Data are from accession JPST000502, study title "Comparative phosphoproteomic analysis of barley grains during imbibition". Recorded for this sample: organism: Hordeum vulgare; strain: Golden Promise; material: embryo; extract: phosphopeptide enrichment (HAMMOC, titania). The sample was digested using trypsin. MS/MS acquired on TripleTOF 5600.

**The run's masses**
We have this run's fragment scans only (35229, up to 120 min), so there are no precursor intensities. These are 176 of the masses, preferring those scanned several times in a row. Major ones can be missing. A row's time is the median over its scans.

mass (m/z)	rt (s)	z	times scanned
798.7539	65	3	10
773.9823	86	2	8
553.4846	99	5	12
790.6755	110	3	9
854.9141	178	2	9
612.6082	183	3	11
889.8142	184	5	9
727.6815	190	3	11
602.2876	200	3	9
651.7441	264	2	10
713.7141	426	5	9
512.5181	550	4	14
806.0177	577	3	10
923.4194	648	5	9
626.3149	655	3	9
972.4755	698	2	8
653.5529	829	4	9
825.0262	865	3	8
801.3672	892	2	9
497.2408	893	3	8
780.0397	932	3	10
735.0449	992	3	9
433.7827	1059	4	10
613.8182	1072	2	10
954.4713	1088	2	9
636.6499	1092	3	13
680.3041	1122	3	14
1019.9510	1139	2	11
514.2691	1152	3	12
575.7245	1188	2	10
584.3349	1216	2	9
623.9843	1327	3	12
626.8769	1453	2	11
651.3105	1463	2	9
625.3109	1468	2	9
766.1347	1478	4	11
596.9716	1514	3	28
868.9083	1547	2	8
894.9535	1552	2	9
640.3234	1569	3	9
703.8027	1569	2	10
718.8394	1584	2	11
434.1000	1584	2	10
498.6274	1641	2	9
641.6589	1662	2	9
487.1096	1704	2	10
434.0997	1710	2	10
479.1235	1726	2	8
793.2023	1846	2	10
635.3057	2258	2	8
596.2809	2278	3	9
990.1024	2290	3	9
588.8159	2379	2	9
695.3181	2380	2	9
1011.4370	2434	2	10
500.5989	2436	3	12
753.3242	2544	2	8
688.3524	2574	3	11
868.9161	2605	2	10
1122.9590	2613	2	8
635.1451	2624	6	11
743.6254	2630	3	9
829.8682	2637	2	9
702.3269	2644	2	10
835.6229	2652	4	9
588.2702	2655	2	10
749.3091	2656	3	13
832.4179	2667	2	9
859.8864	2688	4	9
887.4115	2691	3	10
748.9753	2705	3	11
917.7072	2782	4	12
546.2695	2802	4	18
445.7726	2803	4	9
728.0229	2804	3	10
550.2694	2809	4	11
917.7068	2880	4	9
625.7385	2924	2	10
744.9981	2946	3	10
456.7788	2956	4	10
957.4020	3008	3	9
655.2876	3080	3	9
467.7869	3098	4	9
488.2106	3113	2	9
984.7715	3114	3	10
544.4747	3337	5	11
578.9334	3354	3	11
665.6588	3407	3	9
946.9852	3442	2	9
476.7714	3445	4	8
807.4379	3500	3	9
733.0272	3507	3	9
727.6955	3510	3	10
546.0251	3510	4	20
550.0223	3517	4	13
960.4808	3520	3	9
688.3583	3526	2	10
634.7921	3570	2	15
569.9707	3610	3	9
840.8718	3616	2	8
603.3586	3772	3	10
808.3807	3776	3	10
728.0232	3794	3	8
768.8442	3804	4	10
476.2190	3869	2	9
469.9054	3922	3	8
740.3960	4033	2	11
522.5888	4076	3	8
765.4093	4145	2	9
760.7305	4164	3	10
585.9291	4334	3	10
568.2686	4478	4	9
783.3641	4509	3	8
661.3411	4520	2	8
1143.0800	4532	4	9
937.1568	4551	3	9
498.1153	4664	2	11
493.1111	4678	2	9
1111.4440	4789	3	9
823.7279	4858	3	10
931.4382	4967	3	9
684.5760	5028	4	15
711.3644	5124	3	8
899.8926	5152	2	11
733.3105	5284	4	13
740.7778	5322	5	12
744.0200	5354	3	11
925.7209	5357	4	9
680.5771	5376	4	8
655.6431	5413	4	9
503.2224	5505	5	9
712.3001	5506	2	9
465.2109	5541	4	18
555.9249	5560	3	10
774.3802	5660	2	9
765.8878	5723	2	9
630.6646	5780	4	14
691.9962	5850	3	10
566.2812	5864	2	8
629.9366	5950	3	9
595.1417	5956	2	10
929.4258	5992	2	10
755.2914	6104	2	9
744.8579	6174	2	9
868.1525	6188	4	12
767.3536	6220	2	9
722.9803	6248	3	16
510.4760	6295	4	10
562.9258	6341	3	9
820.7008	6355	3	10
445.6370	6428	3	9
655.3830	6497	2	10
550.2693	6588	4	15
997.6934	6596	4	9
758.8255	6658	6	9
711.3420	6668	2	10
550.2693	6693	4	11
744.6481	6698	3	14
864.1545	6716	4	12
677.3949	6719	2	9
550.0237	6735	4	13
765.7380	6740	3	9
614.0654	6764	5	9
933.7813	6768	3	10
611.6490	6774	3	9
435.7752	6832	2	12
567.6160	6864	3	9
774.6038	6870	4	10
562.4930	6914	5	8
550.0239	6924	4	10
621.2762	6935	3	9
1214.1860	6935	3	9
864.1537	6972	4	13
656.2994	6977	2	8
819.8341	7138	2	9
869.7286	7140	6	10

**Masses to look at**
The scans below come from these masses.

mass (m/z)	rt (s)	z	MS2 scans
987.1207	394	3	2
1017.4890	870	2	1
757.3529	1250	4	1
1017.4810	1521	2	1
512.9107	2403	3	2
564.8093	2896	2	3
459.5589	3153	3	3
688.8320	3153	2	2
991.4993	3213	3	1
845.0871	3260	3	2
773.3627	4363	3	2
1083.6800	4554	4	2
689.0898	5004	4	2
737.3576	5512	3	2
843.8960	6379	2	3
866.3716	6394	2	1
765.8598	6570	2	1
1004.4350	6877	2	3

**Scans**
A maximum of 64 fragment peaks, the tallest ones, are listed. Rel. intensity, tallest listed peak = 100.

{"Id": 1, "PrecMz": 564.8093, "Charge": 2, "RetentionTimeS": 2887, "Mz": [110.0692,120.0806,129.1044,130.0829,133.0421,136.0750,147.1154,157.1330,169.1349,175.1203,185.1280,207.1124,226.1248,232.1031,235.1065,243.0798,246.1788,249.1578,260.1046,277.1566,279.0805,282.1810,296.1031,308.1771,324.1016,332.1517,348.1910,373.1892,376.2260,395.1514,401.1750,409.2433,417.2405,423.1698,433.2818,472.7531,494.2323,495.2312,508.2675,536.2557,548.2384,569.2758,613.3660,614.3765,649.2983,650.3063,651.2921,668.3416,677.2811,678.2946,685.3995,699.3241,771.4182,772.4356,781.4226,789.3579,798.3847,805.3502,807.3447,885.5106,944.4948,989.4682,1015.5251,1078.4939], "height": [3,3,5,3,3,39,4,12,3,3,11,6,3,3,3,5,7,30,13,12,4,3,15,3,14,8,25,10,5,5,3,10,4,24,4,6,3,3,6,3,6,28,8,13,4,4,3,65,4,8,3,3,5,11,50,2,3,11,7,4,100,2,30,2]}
Annotation: 147.1154: y1 | 246.1788: y2 | 409.2433: y3 | 569.2758: y4 | 668.3416: y5 | 781.4226: y6 | 944.4948: y7 | 472.7531: y7^2+ | 1015.5251: y8 | 508.2675: y8^2+ | 185.1280: b2 | 348.1910: b3 | 157.1330: a2 | 207.1124: int AY-CO | 235.1065: int AY | 249.1578: int YI-CO | 260.1046: int VC(+57.02) | 277.1566: int YI | 296.1031: int C(+57.02)Y-CO | 324.1016: int C(+57.02)Y | 373.1892: int IVC(+57.02) | 423.1698: int VC(+57.02)Y | 536.2557: int YIVC(+57.02) | 133.0421: imm(C(cam)) | 136.0750: imm(Y)
Call: LAYIVC(+57.02)YVK
Confidence: 0.99

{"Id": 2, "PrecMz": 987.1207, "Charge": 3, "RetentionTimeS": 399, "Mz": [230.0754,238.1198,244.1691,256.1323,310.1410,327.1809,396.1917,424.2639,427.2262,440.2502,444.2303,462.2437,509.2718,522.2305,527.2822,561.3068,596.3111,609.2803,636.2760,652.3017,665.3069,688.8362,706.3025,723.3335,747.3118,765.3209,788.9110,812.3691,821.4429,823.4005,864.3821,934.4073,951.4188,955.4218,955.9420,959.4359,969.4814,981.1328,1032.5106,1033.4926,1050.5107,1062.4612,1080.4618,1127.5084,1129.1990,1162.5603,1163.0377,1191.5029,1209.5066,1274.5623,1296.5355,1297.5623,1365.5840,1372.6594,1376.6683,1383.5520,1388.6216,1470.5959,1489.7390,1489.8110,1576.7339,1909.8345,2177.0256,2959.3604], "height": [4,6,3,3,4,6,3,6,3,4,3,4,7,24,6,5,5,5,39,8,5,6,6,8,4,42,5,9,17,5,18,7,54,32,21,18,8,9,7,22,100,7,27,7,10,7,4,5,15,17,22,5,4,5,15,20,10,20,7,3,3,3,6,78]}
Annotation: 244.1691: y2 | 522.2305: y4 | 636.2760: y5 | 765.3209: y6 | 864.3821: y7 | 951.4188: y8 | 1080.4618: y9 | 1209.5066: y10 | 1296.5355: y11 | 1383.5520: y12 | 1470.5959: y13 | 1909.8345: y18 | 955.4218: y18^2+ | 230.0754: b2 | 652.3017: b6 | 723.3335: b7 | 1050.5107: b10 | 1376.6683: b14 | 1489.7390: b15 | 424.2639: y4-H3PO4 | 747.3118: y6-H2O | 427.2262: y8-H3PO4^2+ | 1062.4612: y9-H2O | 1191.5029: y10-H2O | 1365.5840: y12-H2O | 706.3025: b7-NH3 | 934.4073: b9-NH3 | 1032.5106: b10-H2O | 1033.4926: b10-NH3 | 2177.0256: b22-H2O | 981.1328: parent-H2O^3+ | 2959.3604: parent | 310.1410: int PPD | 440.2502: int PTGAL | 527.2822: int PTGALS
Call: DNPPDLADLVPTGALSSSEESVENPT(+79.97)PK
Confidence: 0.99

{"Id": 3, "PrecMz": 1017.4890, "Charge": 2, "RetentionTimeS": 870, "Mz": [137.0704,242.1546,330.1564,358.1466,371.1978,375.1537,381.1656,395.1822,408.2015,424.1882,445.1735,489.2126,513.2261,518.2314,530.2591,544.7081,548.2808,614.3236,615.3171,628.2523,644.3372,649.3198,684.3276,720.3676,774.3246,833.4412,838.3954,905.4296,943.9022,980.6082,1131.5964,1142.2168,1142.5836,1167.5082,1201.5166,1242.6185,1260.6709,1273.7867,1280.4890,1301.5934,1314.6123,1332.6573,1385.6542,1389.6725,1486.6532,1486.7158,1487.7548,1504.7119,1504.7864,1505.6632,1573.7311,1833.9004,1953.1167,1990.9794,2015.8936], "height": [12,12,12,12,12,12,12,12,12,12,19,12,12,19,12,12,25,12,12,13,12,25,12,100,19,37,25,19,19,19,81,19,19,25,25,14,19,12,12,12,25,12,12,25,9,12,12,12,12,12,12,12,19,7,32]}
Annotation: 548.2808: y5 | 649.3198: y6 | 720.3676: y7 | 833.4412: y8 | 1131.5964: y11 | 1260.6709: y12 | 1389.6725: y13 | 1504.7119: y14 | 530.2591: b5 | 774.3246: b7 | 1201.5166: b11 | 1314.6123: b12 | 1385.6542: b13 | 1486.7158: b14 | 1573.7311: b15 | 513.2261: b5-NH3 | 628.2523: b6-NH3
Call: VTSNQDEELGQIATSNATR
Confidence: 0.99

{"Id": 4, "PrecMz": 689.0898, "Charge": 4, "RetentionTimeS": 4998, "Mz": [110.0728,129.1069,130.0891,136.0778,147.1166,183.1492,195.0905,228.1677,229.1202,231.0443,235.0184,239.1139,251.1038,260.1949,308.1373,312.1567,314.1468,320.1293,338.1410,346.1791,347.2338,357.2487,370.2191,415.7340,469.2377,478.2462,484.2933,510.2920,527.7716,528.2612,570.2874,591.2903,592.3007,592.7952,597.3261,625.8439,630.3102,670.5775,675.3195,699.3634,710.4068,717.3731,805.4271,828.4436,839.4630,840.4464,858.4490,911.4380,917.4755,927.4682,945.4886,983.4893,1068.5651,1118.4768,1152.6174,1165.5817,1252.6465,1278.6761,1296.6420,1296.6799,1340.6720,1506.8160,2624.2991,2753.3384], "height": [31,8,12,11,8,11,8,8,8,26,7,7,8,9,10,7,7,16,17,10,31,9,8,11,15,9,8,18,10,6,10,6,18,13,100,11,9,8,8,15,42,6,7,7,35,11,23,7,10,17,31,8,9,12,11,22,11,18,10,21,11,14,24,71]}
Annotation: 147.1166: y1 | 260.1949: y2 | 347.2338: y3 | 510.2920: y4 | 597.3261: y5 | 710.4068: y6 | 839.4630: y7 | 229.1202: b2 | 484.2933: b4 | 858.4490: b7 | 945.4886: b8 | 592.3007: b10^2+ | 1296.6799: b11 | 1506.8160: b13 | 130.0891: y1-NH3 | 840.4464: b7-H2O | 927.4682: b8-H2O | 1165.5817: b10-H2O | 1278.6761: b11-H2O | 2753.3384: parent | 239.1139: int HT | 251.1038: int YS | 110.0728: imm(H) | 136.0778: imm(Y)
Call: LDVRNPYSHTIPIC(+305.07)EISYSLK
Confidence: 0.90

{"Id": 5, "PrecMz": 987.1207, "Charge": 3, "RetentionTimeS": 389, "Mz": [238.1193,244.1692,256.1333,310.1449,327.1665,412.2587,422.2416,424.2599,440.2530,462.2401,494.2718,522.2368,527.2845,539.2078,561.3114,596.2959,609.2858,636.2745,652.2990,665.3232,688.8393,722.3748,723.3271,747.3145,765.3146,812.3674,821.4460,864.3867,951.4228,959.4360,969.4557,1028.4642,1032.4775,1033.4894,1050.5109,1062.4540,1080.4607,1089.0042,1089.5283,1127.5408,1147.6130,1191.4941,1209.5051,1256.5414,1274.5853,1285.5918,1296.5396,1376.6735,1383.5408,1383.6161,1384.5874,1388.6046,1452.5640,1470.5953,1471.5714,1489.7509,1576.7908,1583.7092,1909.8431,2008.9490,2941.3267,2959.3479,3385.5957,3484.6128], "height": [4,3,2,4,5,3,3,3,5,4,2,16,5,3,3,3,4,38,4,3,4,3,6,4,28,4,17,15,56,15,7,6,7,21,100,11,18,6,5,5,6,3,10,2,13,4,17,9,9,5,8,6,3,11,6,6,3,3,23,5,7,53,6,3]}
The same precursor as scan 2 and at about the same time. Recurring here: that scan's y6, y7, y9, y10, y11, y12, y13 and y18.
Annotation: 244.1692: y2 | 522.2368: y4 | 636.2745: y5 | 765.3146: y6 | 864.3867: y7 | 1080.4607: y9 | 1209.5051: y10 | 1296.5396: y11 | 1383.5408: y12 | 1470.5953: y13 | 1583.7092: y14 | 1909.8431: y18 | 539.2078: b5 | 652.2990: b6 | 723.3271: b7 | 951.4228: b9 | 1050.5109: b10 | 1376.6735: b14 | 1489.7509: b15 | 1576.7908: b16 | 2008.9490: b20 | 424.2599: y4-H3PO4 | 747.3145: y6-H2O | 1062.4540: y9-H2O | 1191.4941: y10-H2O | 1285.5918: y12-H3PO4 | 1452.5640: y13-H2O | 1033.4894: b10-NH3 | 2959.3479: parent | 327.1665: int PTGA | 440.2530: int PTGAL | 527.2845: int PTGALS | 609.2858: int PPDLAD
Call: DNPPDLADLVPTGALSSSEESVENPT(+79.97)PK
Confidence: 0.99

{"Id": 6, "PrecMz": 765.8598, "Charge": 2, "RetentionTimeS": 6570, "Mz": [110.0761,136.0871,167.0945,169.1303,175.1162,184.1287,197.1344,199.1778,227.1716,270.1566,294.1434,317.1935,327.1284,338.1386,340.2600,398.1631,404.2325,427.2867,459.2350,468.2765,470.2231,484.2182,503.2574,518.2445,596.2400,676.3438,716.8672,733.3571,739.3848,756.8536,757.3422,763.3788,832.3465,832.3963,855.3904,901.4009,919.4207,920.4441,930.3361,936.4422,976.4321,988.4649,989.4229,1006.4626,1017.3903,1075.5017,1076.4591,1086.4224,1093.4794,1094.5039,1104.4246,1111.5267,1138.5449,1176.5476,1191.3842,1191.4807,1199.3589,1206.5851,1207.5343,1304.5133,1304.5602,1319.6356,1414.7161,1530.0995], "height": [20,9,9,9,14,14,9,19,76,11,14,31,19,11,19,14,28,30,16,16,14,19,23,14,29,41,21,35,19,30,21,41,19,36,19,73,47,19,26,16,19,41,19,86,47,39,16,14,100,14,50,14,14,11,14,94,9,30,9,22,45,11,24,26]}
Annotation: 175.1162: y1 | 317.1935: y3 | 404.2325: y4 | 676.3438: y7 | 763.3788: y8 | 1017.3903: y10 | 1104.4246: y11 | 1191.4807: y12 | 596.2400: y12^2+ | 1304.5602: y13 | 227.1716: b2 | 340.2600: b3 | 427.2867: b4 | 855.3904: b8 | 832.3963: y9-H3PO4 | 919.4207: y10-H3PO4 | 1006.4626: y11-H3PO4 | 1086.4224: y11-H2O | 1093.4794: y12-H3PO4 | 1206.5851: y13-H3PO4 | 1319.6356: y14-H3PO4 | 199.1778: a2 | 716.8672: parent-H3PO4^2+ | 756.8536: parent-H2O^2+ | 757.3422: parent-NH3^2+
Call: LLLSSSS(+79.97)SSANSAAR
Confidence: 0.85
Lower-ranked matches: LLLSSSSS(+79.97)SANSAAR (prob. 0.15)
The peaks do not settle the modification site.

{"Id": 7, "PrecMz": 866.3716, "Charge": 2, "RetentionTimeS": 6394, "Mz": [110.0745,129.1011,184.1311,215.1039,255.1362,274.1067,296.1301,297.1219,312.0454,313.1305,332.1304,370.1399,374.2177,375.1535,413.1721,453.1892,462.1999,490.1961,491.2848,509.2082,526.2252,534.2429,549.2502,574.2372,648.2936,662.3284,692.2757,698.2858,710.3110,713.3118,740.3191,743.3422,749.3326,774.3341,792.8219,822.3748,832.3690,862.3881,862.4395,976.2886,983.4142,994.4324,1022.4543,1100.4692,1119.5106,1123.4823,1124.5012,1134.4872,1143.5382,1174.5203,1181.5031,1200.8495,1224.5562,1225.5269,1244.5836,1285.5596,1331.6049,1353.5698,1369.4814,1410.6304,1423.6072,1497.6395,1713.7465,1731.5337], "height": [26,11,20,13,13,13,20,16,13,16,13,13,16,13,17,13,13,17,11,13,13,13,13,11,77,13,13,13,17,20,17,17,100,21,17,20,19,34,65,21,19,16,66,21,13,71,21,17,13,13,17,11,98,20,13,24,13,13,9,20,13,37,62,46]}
Annotation: 374.2177: y3 | 534.2429: y4 | 648.2936: y5 | 749.3326: y6 | 1022.4543: y8 | 1123.4823: y9 | 1224.5562: y10 | 1353.5698: y11 | 1410.6304: y12 | 1497.6395: y13 | 710.3110: b7 | 983.4142: b9 | 740.3191: y13-H2O^2+ | 490.1961: b5-H2O | 692.2757: b7-H2O | 375.1535: int SGET
Call: FSSGETTC(+57.02)LTNC(+57.02)AQR
Confidence: 0.99

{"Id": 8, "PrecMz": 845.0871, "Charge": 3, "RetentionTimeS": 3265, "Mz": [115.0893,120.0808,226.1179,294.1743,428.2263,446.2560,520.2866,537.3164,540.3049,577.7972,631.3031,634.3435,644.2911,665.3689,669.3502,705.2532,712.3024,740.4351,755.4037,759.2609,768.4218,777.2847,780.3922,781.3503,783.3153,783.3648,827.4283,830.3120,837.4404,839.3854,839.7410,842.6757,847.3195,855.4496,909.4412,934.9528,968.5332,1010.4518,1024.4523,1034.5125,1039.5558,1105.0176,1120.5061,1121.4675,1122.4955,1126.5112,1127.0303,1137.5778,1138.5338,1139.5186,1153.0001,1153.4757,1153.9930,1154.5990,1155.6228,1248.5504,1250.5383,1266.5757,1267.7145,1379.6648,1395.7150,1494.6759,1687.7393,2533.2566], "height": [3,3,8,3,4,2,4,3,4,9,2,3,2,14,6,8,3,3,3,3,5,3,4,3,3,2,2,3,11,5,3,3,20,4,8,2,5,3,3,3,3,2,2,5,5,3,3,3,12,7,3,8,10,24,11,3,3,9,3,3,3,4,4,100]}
Annotation: 537.3164: y4 | 665.3689: y5 | 780.3922: y6 | 909.4412: y7 | 1024.4523: y8 | 1138.5338: y9 | 1266.5757: y10 | 1379.6648: y11 | 1494.6759: y12 | 783.3648: y13^2+ | 540.3049: b4 | 669.3502: b5 | 768.4218: b6 | 855.4496: b7 | 428.2263: b7^2+ | 968.5332: b8 | 1039.5558: b9 | 520.2866: b9^2+ | 1154.5990: b10 | 577.7972: b10^2+ | 634.3435: b11^2+ | 1395.7150: b12 | 755.4037: b13^2+ | 934.9528: b16^2+ | 1120.5061: y9-H2O | 1121.4675: y9-NH3 | 1248.5504: y10-H2O | 837.4404: b7-H2O | 1137.5778: b10-NH3 | 2533.2566: parent | 120.0808: imm(F)
Call: HRVFEVSLADLQNDEDQAYRK
Confidence: 0.99

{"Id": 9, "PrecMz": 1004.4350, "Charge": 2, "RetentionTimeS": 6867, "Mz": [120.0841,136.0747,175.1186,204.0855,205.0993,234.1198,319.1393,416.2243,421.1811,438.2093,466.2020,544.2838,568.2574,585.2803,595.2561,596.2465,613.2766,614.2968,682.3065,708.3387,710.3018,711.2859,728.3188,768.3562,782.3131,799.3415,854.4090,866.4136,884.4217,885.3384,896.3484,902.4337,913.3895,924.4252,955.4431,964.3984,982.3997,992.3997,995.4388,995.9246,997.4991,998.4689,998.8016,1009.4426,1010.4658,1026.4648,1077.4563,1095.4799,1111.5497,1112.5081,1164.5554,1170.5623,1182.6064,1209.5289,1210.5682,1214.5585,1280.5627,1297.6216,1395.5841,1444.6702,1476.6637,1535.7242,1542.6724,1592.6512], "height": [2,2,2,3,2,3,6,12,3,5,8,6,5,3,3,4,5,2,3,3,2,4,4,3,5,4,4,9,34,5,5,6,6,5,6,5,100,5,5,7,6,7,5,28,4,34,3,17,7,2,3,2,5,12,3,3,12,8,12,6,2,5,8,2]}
Annotation: 175.1186: y1 | 416.2243: y4 | 544.2838: y6 | 711.2859: y7 | 885.3384: y9 | 982.3997: y10 | 1095.4799: y11 | 1209.5289: y12 | 1280.5627: y13 | 1395.5841: y14 | 1542.6724: y15 | 205.0993: b2 | 319.1393: b3 | 466.2020: b4 | 613.2766: b5 | 799.3415: b7 | 913.3895: b8 | 1026.4648: b9 | 1210.5682: b11 | 1592.6512: b15 | 884.4217: y10-H3PO4 | 964.3984: y10-H2O | 997.4991: y11-H3PO4 | 1077.4563: y11-H2O | 1111.5497: y12-H3PO4 | 1182.6064: y13-H3PO4 | 1297.6216: y14-H3PO4 | 1444.6702: y15-H3PO4 | 595.2561: b5-H2O | 596.2465: b5-NH3 | 710.3018: b6-H2O | 782.3131: b7-NH3 | 896.3484: b8-NH3 | 1009.4426: b9-NH3 | 585.2803: a5 | 998.4689: a9 | 955.4431: parent-H3PO4^2+ | 995.4388: parent-H2O^2+ | 995.9246: parent-NH3^2+
Call: GFNFFDANLPSSS(+79.97)GAGPSR
Confidence: 0.75
Lower-ranked matches: GFNFFDANLPSS(+79.97)SGAGPSR (prob. 0.15); GFNFFDANLPS(+79.97)SSGAGPSR (prob. 0.10)
The peaks do not settle the modification site.

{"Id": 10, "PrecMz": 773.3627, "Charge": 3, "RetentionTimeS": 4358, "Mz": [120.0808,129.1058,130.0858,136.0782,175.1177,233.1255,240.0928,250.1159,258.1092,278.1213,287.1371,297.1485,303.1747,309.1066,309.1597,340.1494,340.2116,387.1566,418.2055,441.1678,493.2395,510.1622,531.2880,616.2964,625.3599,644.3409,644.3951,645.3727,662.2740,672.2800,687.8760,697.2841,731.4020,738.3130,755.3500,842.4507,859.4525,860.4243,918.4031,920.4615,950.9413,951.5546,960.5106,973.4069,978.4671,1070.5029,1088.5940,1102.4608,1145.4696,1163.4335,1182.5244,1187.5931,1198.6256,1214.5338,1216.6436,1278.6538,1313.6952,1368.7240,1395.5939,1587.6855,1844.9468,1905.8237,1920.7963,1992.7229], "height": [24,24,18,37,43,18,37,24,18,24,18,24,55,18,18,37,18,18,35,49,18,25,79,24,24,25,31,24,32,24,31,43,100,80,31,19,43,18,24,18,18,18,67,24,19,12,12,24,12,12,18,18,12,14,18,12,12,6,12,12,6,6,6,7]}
Annotation: 175.1177: y1 | 303.1747: y2 | 418.2055: y3 | 531.2880: y4 | 731.4020: y6 | 859.4525: y7 | 960.5106: y8 | 1216.6436: y10 | 697.2841: b5 | 973.4069: b7 | 1102.4608: b8 | 1587.6855: b12 | 842.4507: y7-NH3 | 1198.6256: y10-H2O | 250.1159: a2 | 120.0808: imm(F) | 136.0782: imm(Y)
Call: NYYQQFEEQQTQSLIDQR
Confidence: 0.99

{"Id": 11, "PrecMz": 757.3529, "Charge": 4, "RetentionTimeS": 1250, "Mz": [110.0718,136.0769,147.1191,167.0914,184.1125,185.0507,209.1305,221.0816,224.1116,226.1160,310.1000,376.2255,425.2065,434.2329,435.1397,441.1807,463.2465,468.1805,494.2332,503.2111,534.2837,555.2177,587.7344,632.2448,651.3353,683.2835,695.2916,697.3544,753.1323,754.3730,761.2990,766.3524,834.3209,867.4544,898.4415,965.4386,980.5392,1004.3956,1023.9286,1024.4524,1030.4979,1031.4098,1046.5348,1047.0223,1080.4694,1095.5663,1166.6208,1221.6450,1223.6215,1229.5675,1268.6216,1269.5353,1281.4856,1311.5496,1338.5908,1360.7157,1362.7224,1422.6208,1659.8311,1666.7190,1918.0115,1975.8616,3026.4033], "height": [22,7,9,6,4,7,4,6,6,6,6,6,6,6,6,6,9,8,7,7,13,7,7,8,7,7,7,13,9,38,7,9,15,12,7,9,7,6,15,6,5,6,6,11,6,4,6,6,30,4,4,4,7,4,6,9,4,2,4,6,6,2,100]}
Annotation: 376.2255: y4 | 463.2465: y5 | 534.2837: y6 | 697.3544: y7 | 754.3730: y8 | 867.4544: y9 | 434.2329: y9^2+ | 980.5392: y10 | 1095.5663: y11 | 1166.6208: y12 | 1223.6215: y13 | 1046.5348: y23^2+ | 834.3209: b8 | 468.1805: b9^2+ | 555.2177: b11^2+ | 1281.4856: b13 | 1666.7190: b18 | 1023.9286: b22^2+ | 1080.4694: b23^2+ | 1004.3956: b10-H2O | 632.2448: b13-H2O^2+ | 110.0718: imm(H) | 136.0769: imm(Y)
Call: DNDGHGTHTSSTAAGSAVHGADLLGYASGTAK
Confidence: 0.90

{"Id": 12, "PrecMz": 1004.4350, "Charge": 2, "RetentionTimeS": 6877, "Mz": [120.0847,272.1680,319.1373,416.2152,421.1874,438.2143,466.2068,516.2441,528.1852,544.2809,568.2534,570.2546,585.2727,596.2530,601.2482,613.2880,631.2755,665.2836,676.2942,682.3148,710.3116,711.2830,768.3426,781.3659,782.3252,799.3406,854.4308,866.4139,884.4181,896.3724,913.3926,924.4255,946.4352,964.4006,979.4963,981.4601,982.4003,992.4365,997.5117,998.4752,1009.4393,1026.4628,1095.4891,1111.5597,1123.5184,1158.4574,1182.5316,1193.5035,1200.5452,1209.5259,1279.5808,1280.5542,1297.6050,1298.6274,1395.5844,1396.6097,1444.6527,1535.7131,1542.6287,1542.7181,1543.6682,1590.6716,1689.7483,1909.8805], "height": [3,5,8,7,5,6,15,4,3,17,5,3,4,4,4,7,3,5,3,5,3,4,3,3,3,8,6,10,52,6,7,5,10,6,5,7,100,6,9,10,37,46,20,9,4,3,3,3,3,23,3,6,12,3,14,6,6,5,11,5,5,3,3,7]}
Annotation: 544.2809: y6 | 982.4003: y10 | 1095.4891: y11 | 1209.5259: y12 | 1280.5542: y13 | 1395.5844: y14 | 1542.6287: y15 | 1689.7483: y16 | 319.1373: b3 | 466.2068: b4 | 613.2880: b5 | 799.3406: b7 | 913.3926: b8 | 1026.4628: b9 | 1123.5184: b10 | 884.4181: y10-H3PO4 | 964.4006: y10-H2O | 997.5117: y11-H3PO4 | 1111.5597: y12-H3PO4 | 1297.6050: y14-H3PO4 | 1444.6527: y15-H3PO4 | 596.2530: b5-NH3 | 711.2830: b6-NH3 | 782.3252: b7-NH3 | 896.3724: b8-NH3 | 1009.4393: b9-NH3 | 1193.5035: b11-NH3 | 1279.5808: b12-H3PO4 | 438.2143: a4 | 998.4752: a9
Call: GFNFFDANLPSS(+79.97)SGAGPSR
Confidence: 0.50
Lower-ranked matches: GFNFFDANLPS(+79.97)SSGAGPSR (prob. 0.35); GFNFFDANLPSSS(+79.97)GAGPSR (prob. 0.10)
The peaks do not settle the modification site.

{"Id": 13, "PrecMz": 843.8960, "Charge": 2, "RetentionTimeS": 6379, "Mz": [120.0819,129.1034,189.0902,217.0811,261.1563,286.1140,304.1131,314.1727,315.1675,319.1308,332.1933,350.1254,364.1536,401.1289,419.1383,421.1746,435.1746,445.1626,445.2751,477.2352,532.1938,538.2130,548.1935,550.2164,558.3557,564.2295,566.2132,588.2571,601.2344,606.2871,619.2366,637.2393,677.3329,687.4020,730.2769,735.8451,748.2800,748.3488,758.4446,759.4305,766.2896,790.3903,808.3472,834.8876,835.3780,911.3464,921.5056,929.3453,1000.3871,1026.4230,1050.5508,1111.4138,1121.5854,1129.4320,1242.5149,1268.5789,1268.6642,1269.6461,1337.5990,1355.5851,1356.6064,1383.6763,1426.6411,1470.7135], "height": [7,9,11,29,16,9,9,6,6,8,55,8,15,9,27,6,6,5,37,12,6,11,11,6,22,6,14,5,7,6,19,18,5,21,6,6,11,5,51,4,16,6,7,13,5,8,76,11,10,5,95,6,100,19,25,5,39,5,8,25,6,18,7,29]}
Annotation: 261.1563: y2 | 332.1933: y3 | 445.2751: y4 | 558.3557: y5 | 687.4020: y6 | 758.4446: y7 | 921.5056: y8 | 1050.5508: y9 | 1121.5854: y10 | 1268.6642: y11 | 1383.6763: y12 | 1470.7135: y13 | 735.8451: y13^2+ | 217.0811: b2 | 304.1131: b3 | 419.1383: b4 | 566.2132: b5 | 637.2393: b6 | 766.2896: b7 | 929.3453: b8 | 1000.3871: b9 | 1129.4320: b10 | 1242.5149: b11 | 1355.5851: b12 | 1426.6411: b13 | 129.1034: y1-H2O | 315.1675: y3-NH3 | 401.1289: b4-H2O | 548.1935: b5-H2O | 619.2366: b6-H2O | 748.2800: b7-H2O | 911.3464: b8-H2O | 1111.4138: b10-H2O | 1337.5990: b12-H2O | 189.0902: a2 | 538.2130: a5 | 834.8876: parent-H2O^2+ | 835.3780: parent-NH3^2+ | 314.1727: int AEL | 421.1746: int SDFA | 477.2352: int YAEL | 120.0819: imm(F)
Call: SESDFAEYAELIANK
Confidence: 0.99

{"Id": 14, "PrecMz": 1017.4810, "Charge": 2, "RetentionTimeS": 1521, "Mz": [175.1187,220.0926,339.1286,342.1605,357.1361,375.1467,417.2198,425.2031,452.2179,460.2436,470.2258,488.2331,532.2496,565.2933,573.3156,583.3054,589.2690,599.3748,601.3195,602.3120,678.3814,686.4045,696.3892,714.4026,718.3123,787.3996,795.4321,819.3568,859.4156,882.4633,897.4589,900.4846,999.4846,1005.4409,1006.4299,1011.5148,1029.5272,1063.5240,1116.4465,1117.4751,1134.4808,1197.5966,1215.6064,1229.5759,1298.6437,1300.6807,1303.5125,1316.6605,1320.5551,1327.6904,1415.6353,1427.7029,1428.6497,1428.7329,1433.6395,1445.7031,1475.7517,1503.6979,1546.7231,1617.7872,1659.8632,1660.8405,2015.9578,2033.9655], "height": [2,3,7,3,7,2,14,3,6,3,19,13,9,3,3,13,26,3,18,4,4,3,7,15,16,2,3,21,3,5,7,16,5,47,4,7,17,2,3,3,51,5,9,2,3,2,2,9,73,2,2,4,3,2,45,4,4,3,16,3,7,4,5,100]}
Annotation: 175.1187: y1 | 417.2198: y3 | 532.2496: y4 | 589.2690: y5 | 718.3123: y6 | 819.3568: y7 | 1005.4409: y8 | 1134.4808: y9 | 1320.5551: y10 | 1433.6395: y11 | 1546.7231: y12 | 375.1467: b4 | 488.2331: b5 | 601.3195: b6 | 714.4026: b7 | 900.4846: b8 | 1029.5272: b9 | 1215.6064: b10 | 1316.6605: b11 | 1445.7031: b12 | 1415.6353: y11-H2O | 357.1361: b4-H2O | 470.2258: b5-H2O | 583.3054: b6-H2O | 696.3892: b7-H2O | 882.4633: b8-H2O | 1011.5148: b9-H2O | 1197.5966: b10-H2O | 1298.6437: b11-H2O | 1427.7029: b12-H2O | 460.2436: a5 | 686.4045: a7 | 2033.9655: parent
Call: DGTTLILWEWTEGDNQR
Confidence: 0.99

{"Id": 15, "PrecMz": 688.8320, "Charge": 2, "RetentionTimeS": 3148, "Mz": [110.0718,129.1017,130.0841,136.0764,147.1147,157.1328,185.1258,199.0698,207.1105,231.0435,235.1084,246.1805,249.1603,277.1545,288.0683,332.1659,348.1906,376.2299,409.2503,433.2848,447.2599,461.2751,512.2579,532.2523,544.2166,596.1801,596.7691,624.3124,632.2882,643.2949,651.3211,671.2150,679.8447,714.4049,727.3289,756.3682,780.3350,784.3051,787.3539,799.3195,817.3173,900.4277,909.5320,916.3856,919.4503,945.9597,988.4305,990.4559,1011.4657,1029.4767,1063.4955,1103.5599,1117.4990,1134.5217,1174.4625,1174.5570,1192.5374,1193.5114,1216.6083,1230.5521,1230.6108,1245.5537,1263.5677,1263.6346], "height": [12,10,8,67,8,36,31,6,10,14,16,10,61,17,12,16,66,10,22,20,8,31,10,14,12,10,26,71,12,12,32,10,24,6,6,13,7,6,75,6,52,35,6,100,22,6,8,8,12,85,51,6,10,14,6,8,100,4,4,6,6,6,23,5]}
Against scan 1, this peptide measures about 248.05 Da heavier. Recurring here: that scan's b2, b3, y1, y2 and y3. Moved by the same mass, divided by the ion's charge: scan 1's y4 to 817.3173, y5 to 916.3856, y6 to 1029.4767, y7 to 1192.5374, y7^2+ to 596.7691.
Annotation: 147.1147: y1 | 246.1805: y2 | 409.2503: y3 | 817.3173: y4 | 916.3856: y5 | 1029.4767: y6 | 1192.5374: y7 | 596.7691: y7^2+ | 1263.5677: y8 | 632.2882: y8^2+ | 185.1258: b2 | 348.1906: b3 | 461.2751: b4 | 1230.5521: b8 | 129.1017: y1-H2O | 130.0841: y1-NH3 | 157.1328: a2 | 207.1105: int AY-CO | 235.1084: int AY | 249.1603: int YI-CO | 277.1545: int YI | 447.2599: int AYIV | 671.2150: int VC(+305.07)Y | 136.0764: imm(Y)
Call: LAYIVC(+305.07)YVK
Confidence: 0.90

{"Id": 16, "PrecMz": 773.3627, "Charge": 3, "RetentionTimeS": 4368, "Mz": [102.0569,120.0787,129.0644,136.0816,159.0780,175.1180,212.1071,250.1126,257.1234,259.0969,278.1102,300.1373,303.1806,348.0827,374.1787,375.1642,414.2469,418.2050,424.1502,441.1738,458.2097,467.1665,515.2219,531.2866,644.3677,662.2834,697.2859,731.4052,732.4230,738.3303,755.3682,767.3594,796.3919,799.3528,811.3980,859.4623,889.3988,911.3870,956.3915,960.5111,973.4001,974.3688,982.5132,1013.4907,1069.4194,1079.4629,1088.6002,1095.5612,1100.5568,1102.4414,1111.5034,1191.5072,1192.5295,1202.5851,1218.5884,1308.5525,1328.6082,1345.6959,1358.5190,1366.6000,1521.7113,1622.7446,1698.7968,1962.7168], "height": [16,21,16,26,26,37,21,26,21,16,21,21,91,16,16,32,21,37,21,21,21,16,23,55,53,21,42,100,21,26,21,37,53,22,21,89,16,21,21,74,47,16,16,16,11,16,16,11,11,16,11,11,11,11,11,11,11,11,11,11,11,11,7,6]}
The same precursor as scan 10 and at about the same time. The peaks in common include that scan's b8, y1, y2, y3, y4, y6, y7 and y8.
Annotation: 175.1180: y1 | 303.1806: y2 | 418.2050: y3 | 531.2866: y4 | 644.3677: y5 | 731.4052: y6 | 859.4623: y7 | 960.5111: y8 | 1345.6959: y11 | 811.3980: y13^2+ | 278.1102: b2 | 441.1738: b3 | 697.2859: b5 | 973.4001: b7 | 1102.4414: b8 | 424.1502: b3-NH3 | 956.3915: b7-NH3 | 767.3594: parent-H2O^3+ | 257.1234: int QQ | 120.0787: imm(F)
Call: NYYQQFEEQQTQSLIDQR
Confidence: 0.99

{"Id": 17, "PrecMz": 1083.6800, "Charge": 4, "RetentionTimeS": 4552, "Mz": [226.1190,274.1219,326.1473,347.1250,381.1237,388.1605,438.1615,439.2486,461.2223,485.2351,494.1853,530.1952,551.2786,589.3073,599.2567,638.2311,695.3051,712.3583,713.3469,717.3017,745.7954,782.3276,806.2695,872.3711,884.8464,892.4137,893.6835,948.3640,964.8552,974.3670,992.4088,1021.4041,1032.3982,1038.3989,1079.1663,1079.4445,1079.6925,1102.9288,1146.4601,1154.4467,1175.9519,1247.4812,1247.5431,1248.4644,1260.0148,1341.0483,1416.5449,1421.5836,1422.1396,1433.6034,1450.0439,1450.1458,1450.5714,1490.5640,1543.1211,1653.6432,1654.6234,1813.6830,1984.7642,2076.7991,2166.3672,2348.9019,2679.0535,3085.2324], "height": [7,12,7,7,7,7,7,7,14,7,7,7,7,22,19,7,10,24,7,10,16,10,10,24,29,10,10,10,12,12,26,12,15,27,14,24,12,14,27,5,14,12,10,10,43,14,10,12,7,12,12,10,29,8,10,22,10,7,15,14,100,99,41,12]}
Annotation: 461.2223: y4 | 589.3073: y5 | 892.4137: y8 | 884.8464: y17^2+ | 964.8552: y18^2+ | 1038.3989: y19^2+ | 1102.9288: y20^2+ | 1146.4601: y21^2+ | 2348.9019: y22 | 1260.0148: y24^2+ | 2679.0535: y25 | 893.6835: y25^3+ | 1450.0439: y27^2+ | 3085.2324: y28 | 1543.1211: y28^2+ | 274.1219: b2 | 599.2567: b5 | 712.3583: b6 | 872.3711: b7 | 1032.3982: b8 | 1247.4812: b10 | 1433.6034: b11 | 1653.6432: b13 | 1813.6830: b14 | 1984.7642: b35^2+ | 695.3051: b6-NH3 | 1416.5449: b11-NH3 | 1079.1663: parent-H2O^4+ | 326.1473: int PNN | 381.1237: int GYC(+57.02)
Call: LC(+57.02)PNNLC(+57.02)C(+57.02)SQWGYC(+57.02)GLGSEFC(+57.02)GEGC(+57.02)QGGAC(+57.02)STDKPC(+57.02)GK
Confidence: 0.99

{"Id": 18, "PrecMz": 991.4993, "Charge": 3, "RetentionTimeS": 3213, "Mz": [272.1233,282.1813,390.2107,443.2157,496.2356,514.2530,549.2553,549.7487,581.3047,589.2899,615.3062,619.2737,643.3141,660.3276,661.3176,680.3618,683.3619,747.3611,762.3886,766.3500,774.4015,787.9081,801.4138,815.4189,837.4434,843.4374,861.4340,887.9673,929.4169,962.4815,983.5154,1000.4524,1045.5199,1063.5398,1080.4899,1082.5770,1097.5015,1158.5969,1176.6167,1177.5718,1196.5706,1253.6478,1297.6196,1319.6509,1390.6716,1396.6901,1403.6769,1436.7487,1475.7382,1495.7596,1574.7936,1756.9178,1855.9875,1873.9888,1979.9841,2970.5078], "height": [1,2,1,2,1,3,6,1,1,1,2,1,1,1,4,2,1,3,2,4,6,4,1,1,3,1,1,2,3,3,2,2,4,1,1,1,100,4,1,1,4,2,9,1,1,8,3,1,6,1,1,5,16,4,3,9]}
Annotation: 390.2107: y3 | 766.3500: y6 | 929.4169: y7 | 1000.4524: y8 | 1097.5015: y9 | 549.2553: y9^2+ | 1196.5706: y10 | 1297.6196: y11 | 1396.6901: y12 | 1495.7596: y13 | 1390.6716: b26-H2O^2+ | 272.1233: int AEA
Call: ETAEAYLGETVKNAVVTVPAYFNDSQR
Confidence: 0.90

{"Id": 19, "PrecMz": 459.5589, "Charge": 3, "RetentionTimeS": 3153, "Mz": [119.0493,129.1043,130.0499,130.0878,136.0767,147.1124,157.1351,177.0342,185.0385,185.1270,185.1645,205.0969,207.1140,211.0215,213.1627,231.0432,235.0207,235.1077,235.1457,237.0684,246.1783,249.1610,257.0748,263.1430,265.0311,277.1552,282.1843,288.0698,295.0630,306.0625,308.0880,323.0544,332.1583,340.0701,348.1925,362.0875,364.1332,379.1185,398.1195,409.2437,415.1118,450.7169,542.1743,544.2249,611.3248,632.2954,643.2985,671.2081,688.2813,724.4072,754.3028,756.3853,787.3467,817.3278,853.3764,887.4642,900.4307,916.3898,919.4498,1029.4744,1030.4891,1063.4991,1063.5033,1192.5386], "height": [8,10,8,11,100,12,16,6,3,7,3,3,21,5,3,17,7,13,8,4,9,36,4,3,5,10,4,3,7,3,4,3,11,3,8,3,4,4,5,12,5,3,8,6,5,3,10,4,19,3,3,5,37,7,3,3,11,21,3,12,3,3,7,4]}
Same neutral mass as scan 15, at another charge and at about the same time. The peaks in common include that scan's y1, y2, y3, y4, y5, y6, y7 and y8^2+.
Annotation: 147.1124: y1 | 246.1783: y2 | 409.2437: y3 | 817.3278: y4 | 916.3898: y5 | 1029.4744: y6 | 1192.5386: y7 | 632.2954: y8^2+ | 185.1270: b2 | 348.1925: b3 | 130.0878: y1-NH3 | 157.1351: a2 | 136.0767: imm(Y)
Call: LAYIVC(+305.07)YVK
Confidence: 0.90

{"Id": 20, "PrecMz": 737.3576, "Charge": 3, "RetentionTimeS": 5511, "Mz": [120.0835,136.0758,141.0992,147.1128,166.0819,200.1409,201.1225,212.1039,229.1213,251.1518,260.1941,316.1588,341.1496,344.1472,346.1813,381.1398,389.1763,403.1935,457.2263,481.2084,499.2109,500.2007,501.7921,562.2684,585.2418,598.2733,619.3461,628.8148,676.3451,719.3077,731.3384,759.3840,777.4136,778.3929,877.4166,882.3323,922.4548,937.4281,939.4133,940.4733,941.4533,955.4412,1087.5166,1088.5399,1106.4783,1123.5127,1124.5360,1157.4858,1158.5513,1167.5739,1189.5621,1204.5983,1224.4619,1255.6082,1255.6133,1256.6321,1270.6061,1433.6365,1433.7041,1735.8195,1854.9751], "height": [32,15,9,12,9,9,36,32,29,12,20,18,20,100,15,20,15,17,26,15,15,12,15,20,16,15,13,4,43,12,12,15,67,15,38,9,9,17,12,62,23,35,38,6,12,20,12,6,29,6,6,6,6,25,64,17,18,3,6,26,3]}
Annotation: 147.1128: y1 | 260.1941: y2 | 676.3451: y6 | 777.4136: y7 | 940.4733: y8 | 1087.5166: y9 | 1158.5513: y10 | 1255.6133: y11 | 877.4166: y16^2+ | 229.1213: b2 | 344.1472: b3 | 457.2263: b4 | 955.4412: b9 | 1123.5127: b11 | 1270.6061: b12 | 1433.6365: b13 | 759.3840: y7-H2O | 922.4548: y8-H2O | 1735.8195: y16-H2O | 937.4281: b9-H2O | 1106.4783: b11-NH3 | 201.1225: a2 | 731.3384: parent-H2O^3+ | 212.1039: int PN | 499.2109: int PNEGT | 120.0835: imm(F) | 136.0758: imm(Y)
Call: DLDLPNEGTPAFYTGTEELK
Confidence: 0.99

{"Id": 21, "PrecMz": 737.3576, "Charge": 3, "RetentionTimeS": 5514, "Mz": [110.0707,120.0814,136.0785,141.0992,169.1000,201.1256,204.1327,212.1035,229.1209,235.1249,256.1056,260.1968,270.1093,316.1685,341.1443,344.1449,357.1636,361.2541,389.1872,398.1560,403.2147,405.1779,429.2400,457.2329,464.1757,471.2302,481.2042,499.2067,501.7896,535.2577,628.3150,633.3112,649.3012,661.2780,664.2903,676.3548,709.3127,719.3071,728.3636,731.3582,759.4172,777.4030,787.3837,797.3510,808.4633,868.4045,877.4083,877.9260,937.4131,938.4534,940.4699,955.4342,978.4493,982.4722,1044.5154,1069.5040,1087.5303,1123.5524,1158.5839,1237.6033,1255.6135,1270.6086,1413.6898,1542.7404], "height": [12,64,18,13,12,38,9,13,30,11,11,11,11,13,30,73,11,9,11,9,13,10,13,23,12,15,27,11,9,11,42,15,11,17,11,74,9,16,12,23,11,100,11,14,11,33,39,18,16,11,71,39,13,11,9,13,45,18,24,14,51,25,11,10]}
The same precursor as scan 20 and at about the same time. The peaks in common include scan 20's b12, y2, y6, y7, y8, y9, y11 and y16^2+.
Annotation: 260.1968: y2 | 676.3548: y6 | 777.4030: y7 | 940.4699: y8 | 1087.5303: y9 | 1158.5839: y10 | 1255.6135: y11 | 628.3150: y11^2+ | 1413.6898: y13 | 1542.7404: y14 | 877.4083: y16^2+ | 229.1209: b2 | 344.1449: b3 | 457.2329: b4 | 955.4342: b9 | 1270.6086: b12 | 1069.5040: y9-H2O | 535.2577: y9-H2O^2+ | 1237.6033: y11-H2O | 868.4045: y16-H2O^2+ | 982.4722: y18-H2O^2+ | 937.4131: b9-H2O | 201.1256: a2 | 731.3582: parent-H2O^3+ | 212.1035: int PN | 316.1685: int PAF | 341.1443: int PNE | 120.0814: imm(F) | 136.0785: imm(Y)
Call: DLDLPNEGTPAFYTGTEELK
Confidence: 0.99

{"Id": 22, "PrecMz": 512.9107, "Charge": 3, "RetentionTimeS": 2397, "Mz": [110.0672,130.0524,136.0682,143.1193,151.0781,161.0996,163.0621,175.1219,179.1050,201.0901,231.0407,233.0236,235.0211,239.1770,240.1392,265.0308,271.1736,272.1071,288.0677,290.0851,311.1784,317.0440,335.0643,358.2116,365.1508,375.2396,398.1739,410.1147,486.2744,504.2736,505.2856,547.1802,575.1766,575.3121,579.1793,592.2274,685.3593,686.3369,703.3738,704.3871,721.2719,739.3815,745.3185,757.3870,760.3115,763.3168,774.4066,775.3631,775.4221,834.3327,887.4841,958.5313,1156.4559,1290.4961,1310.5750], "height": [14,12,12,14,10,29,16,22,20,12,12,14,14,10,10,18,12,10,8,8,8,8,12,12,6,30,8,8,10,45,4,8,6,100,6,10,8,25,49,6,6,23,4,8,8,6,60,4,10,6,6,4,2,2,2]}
Annotation: 175.1219: y1 | 375.2396: y3 | 504.2736: y4 | 575.3121: y5 | 703.3738: y6 | 774.4066: y7 | 887.4841: y8 | 958.5313: y9 | 579.1793: b3 | 763.3168: b5 | 834.3327: b6 | 271.1736: y2-NH3 | 358.2116: y3-NH3 | 486.2744: y4-H2O | 685.3593: y6-H2O | 686.3369: y6-NH3 | 757.3870: y7-NH3 | 143.1193: a2
Call: GLC(+305.07)AIAQAESLR
Confidence: 0.85

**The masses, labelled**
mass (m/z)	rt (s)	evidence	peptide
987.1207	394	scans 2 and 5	DNPPDLADLVPTGALSSSEESVENPT(+79.97)PK
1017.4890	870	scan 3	VTSNQDEELGQIATSNATR
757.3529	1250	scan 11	DNDGHGTHTSSTAAGSAVHGADLLGYASGTAK
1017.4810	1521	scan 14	DGTTLILWEWTEGDNQR
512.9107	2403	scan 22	GLC(+305.07)AIAQAESLR
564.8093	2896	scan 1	LAYIVC(+57.02)YVK
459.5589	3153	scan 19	LAYIVC(+305.07)YVK
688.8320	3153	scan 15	LAYIVC(+305.07)YVK
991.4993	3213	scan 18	ETAEAYLGETVKNAVVTVPAYFNDSQR
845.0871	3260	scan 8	HRVFEVSLADLQNDEDQAYRK
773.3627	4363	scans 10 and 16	NYYQQFEEQQTQSLIDQR
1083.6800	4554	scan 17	LC(+57.02)PNNLC(+57.02)C(+57.02)SQWGYC(+57.02)GLGSEFC(+57.02)GEGC(+57.02)QGGAC(+57.02)STDKPC(+57.02)GK
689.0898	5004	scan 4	LDVRNPYSHTIPIC(+305.07)EISYSLK
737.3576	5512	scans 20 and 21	DLDLPNEGTPAFYTGTEELK
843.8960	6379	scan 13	SESDFAEYAELIANK
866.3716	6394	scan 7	FSSGETTC(+57.02)LTNC(+57.02)AQR
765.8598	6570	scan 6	LLLSSSS(+79.97)SSANSAAR (site uncertain)
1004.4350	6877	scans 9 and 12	GFNFFDANLPSSS(+79.97)GAGPSR (site uncertain)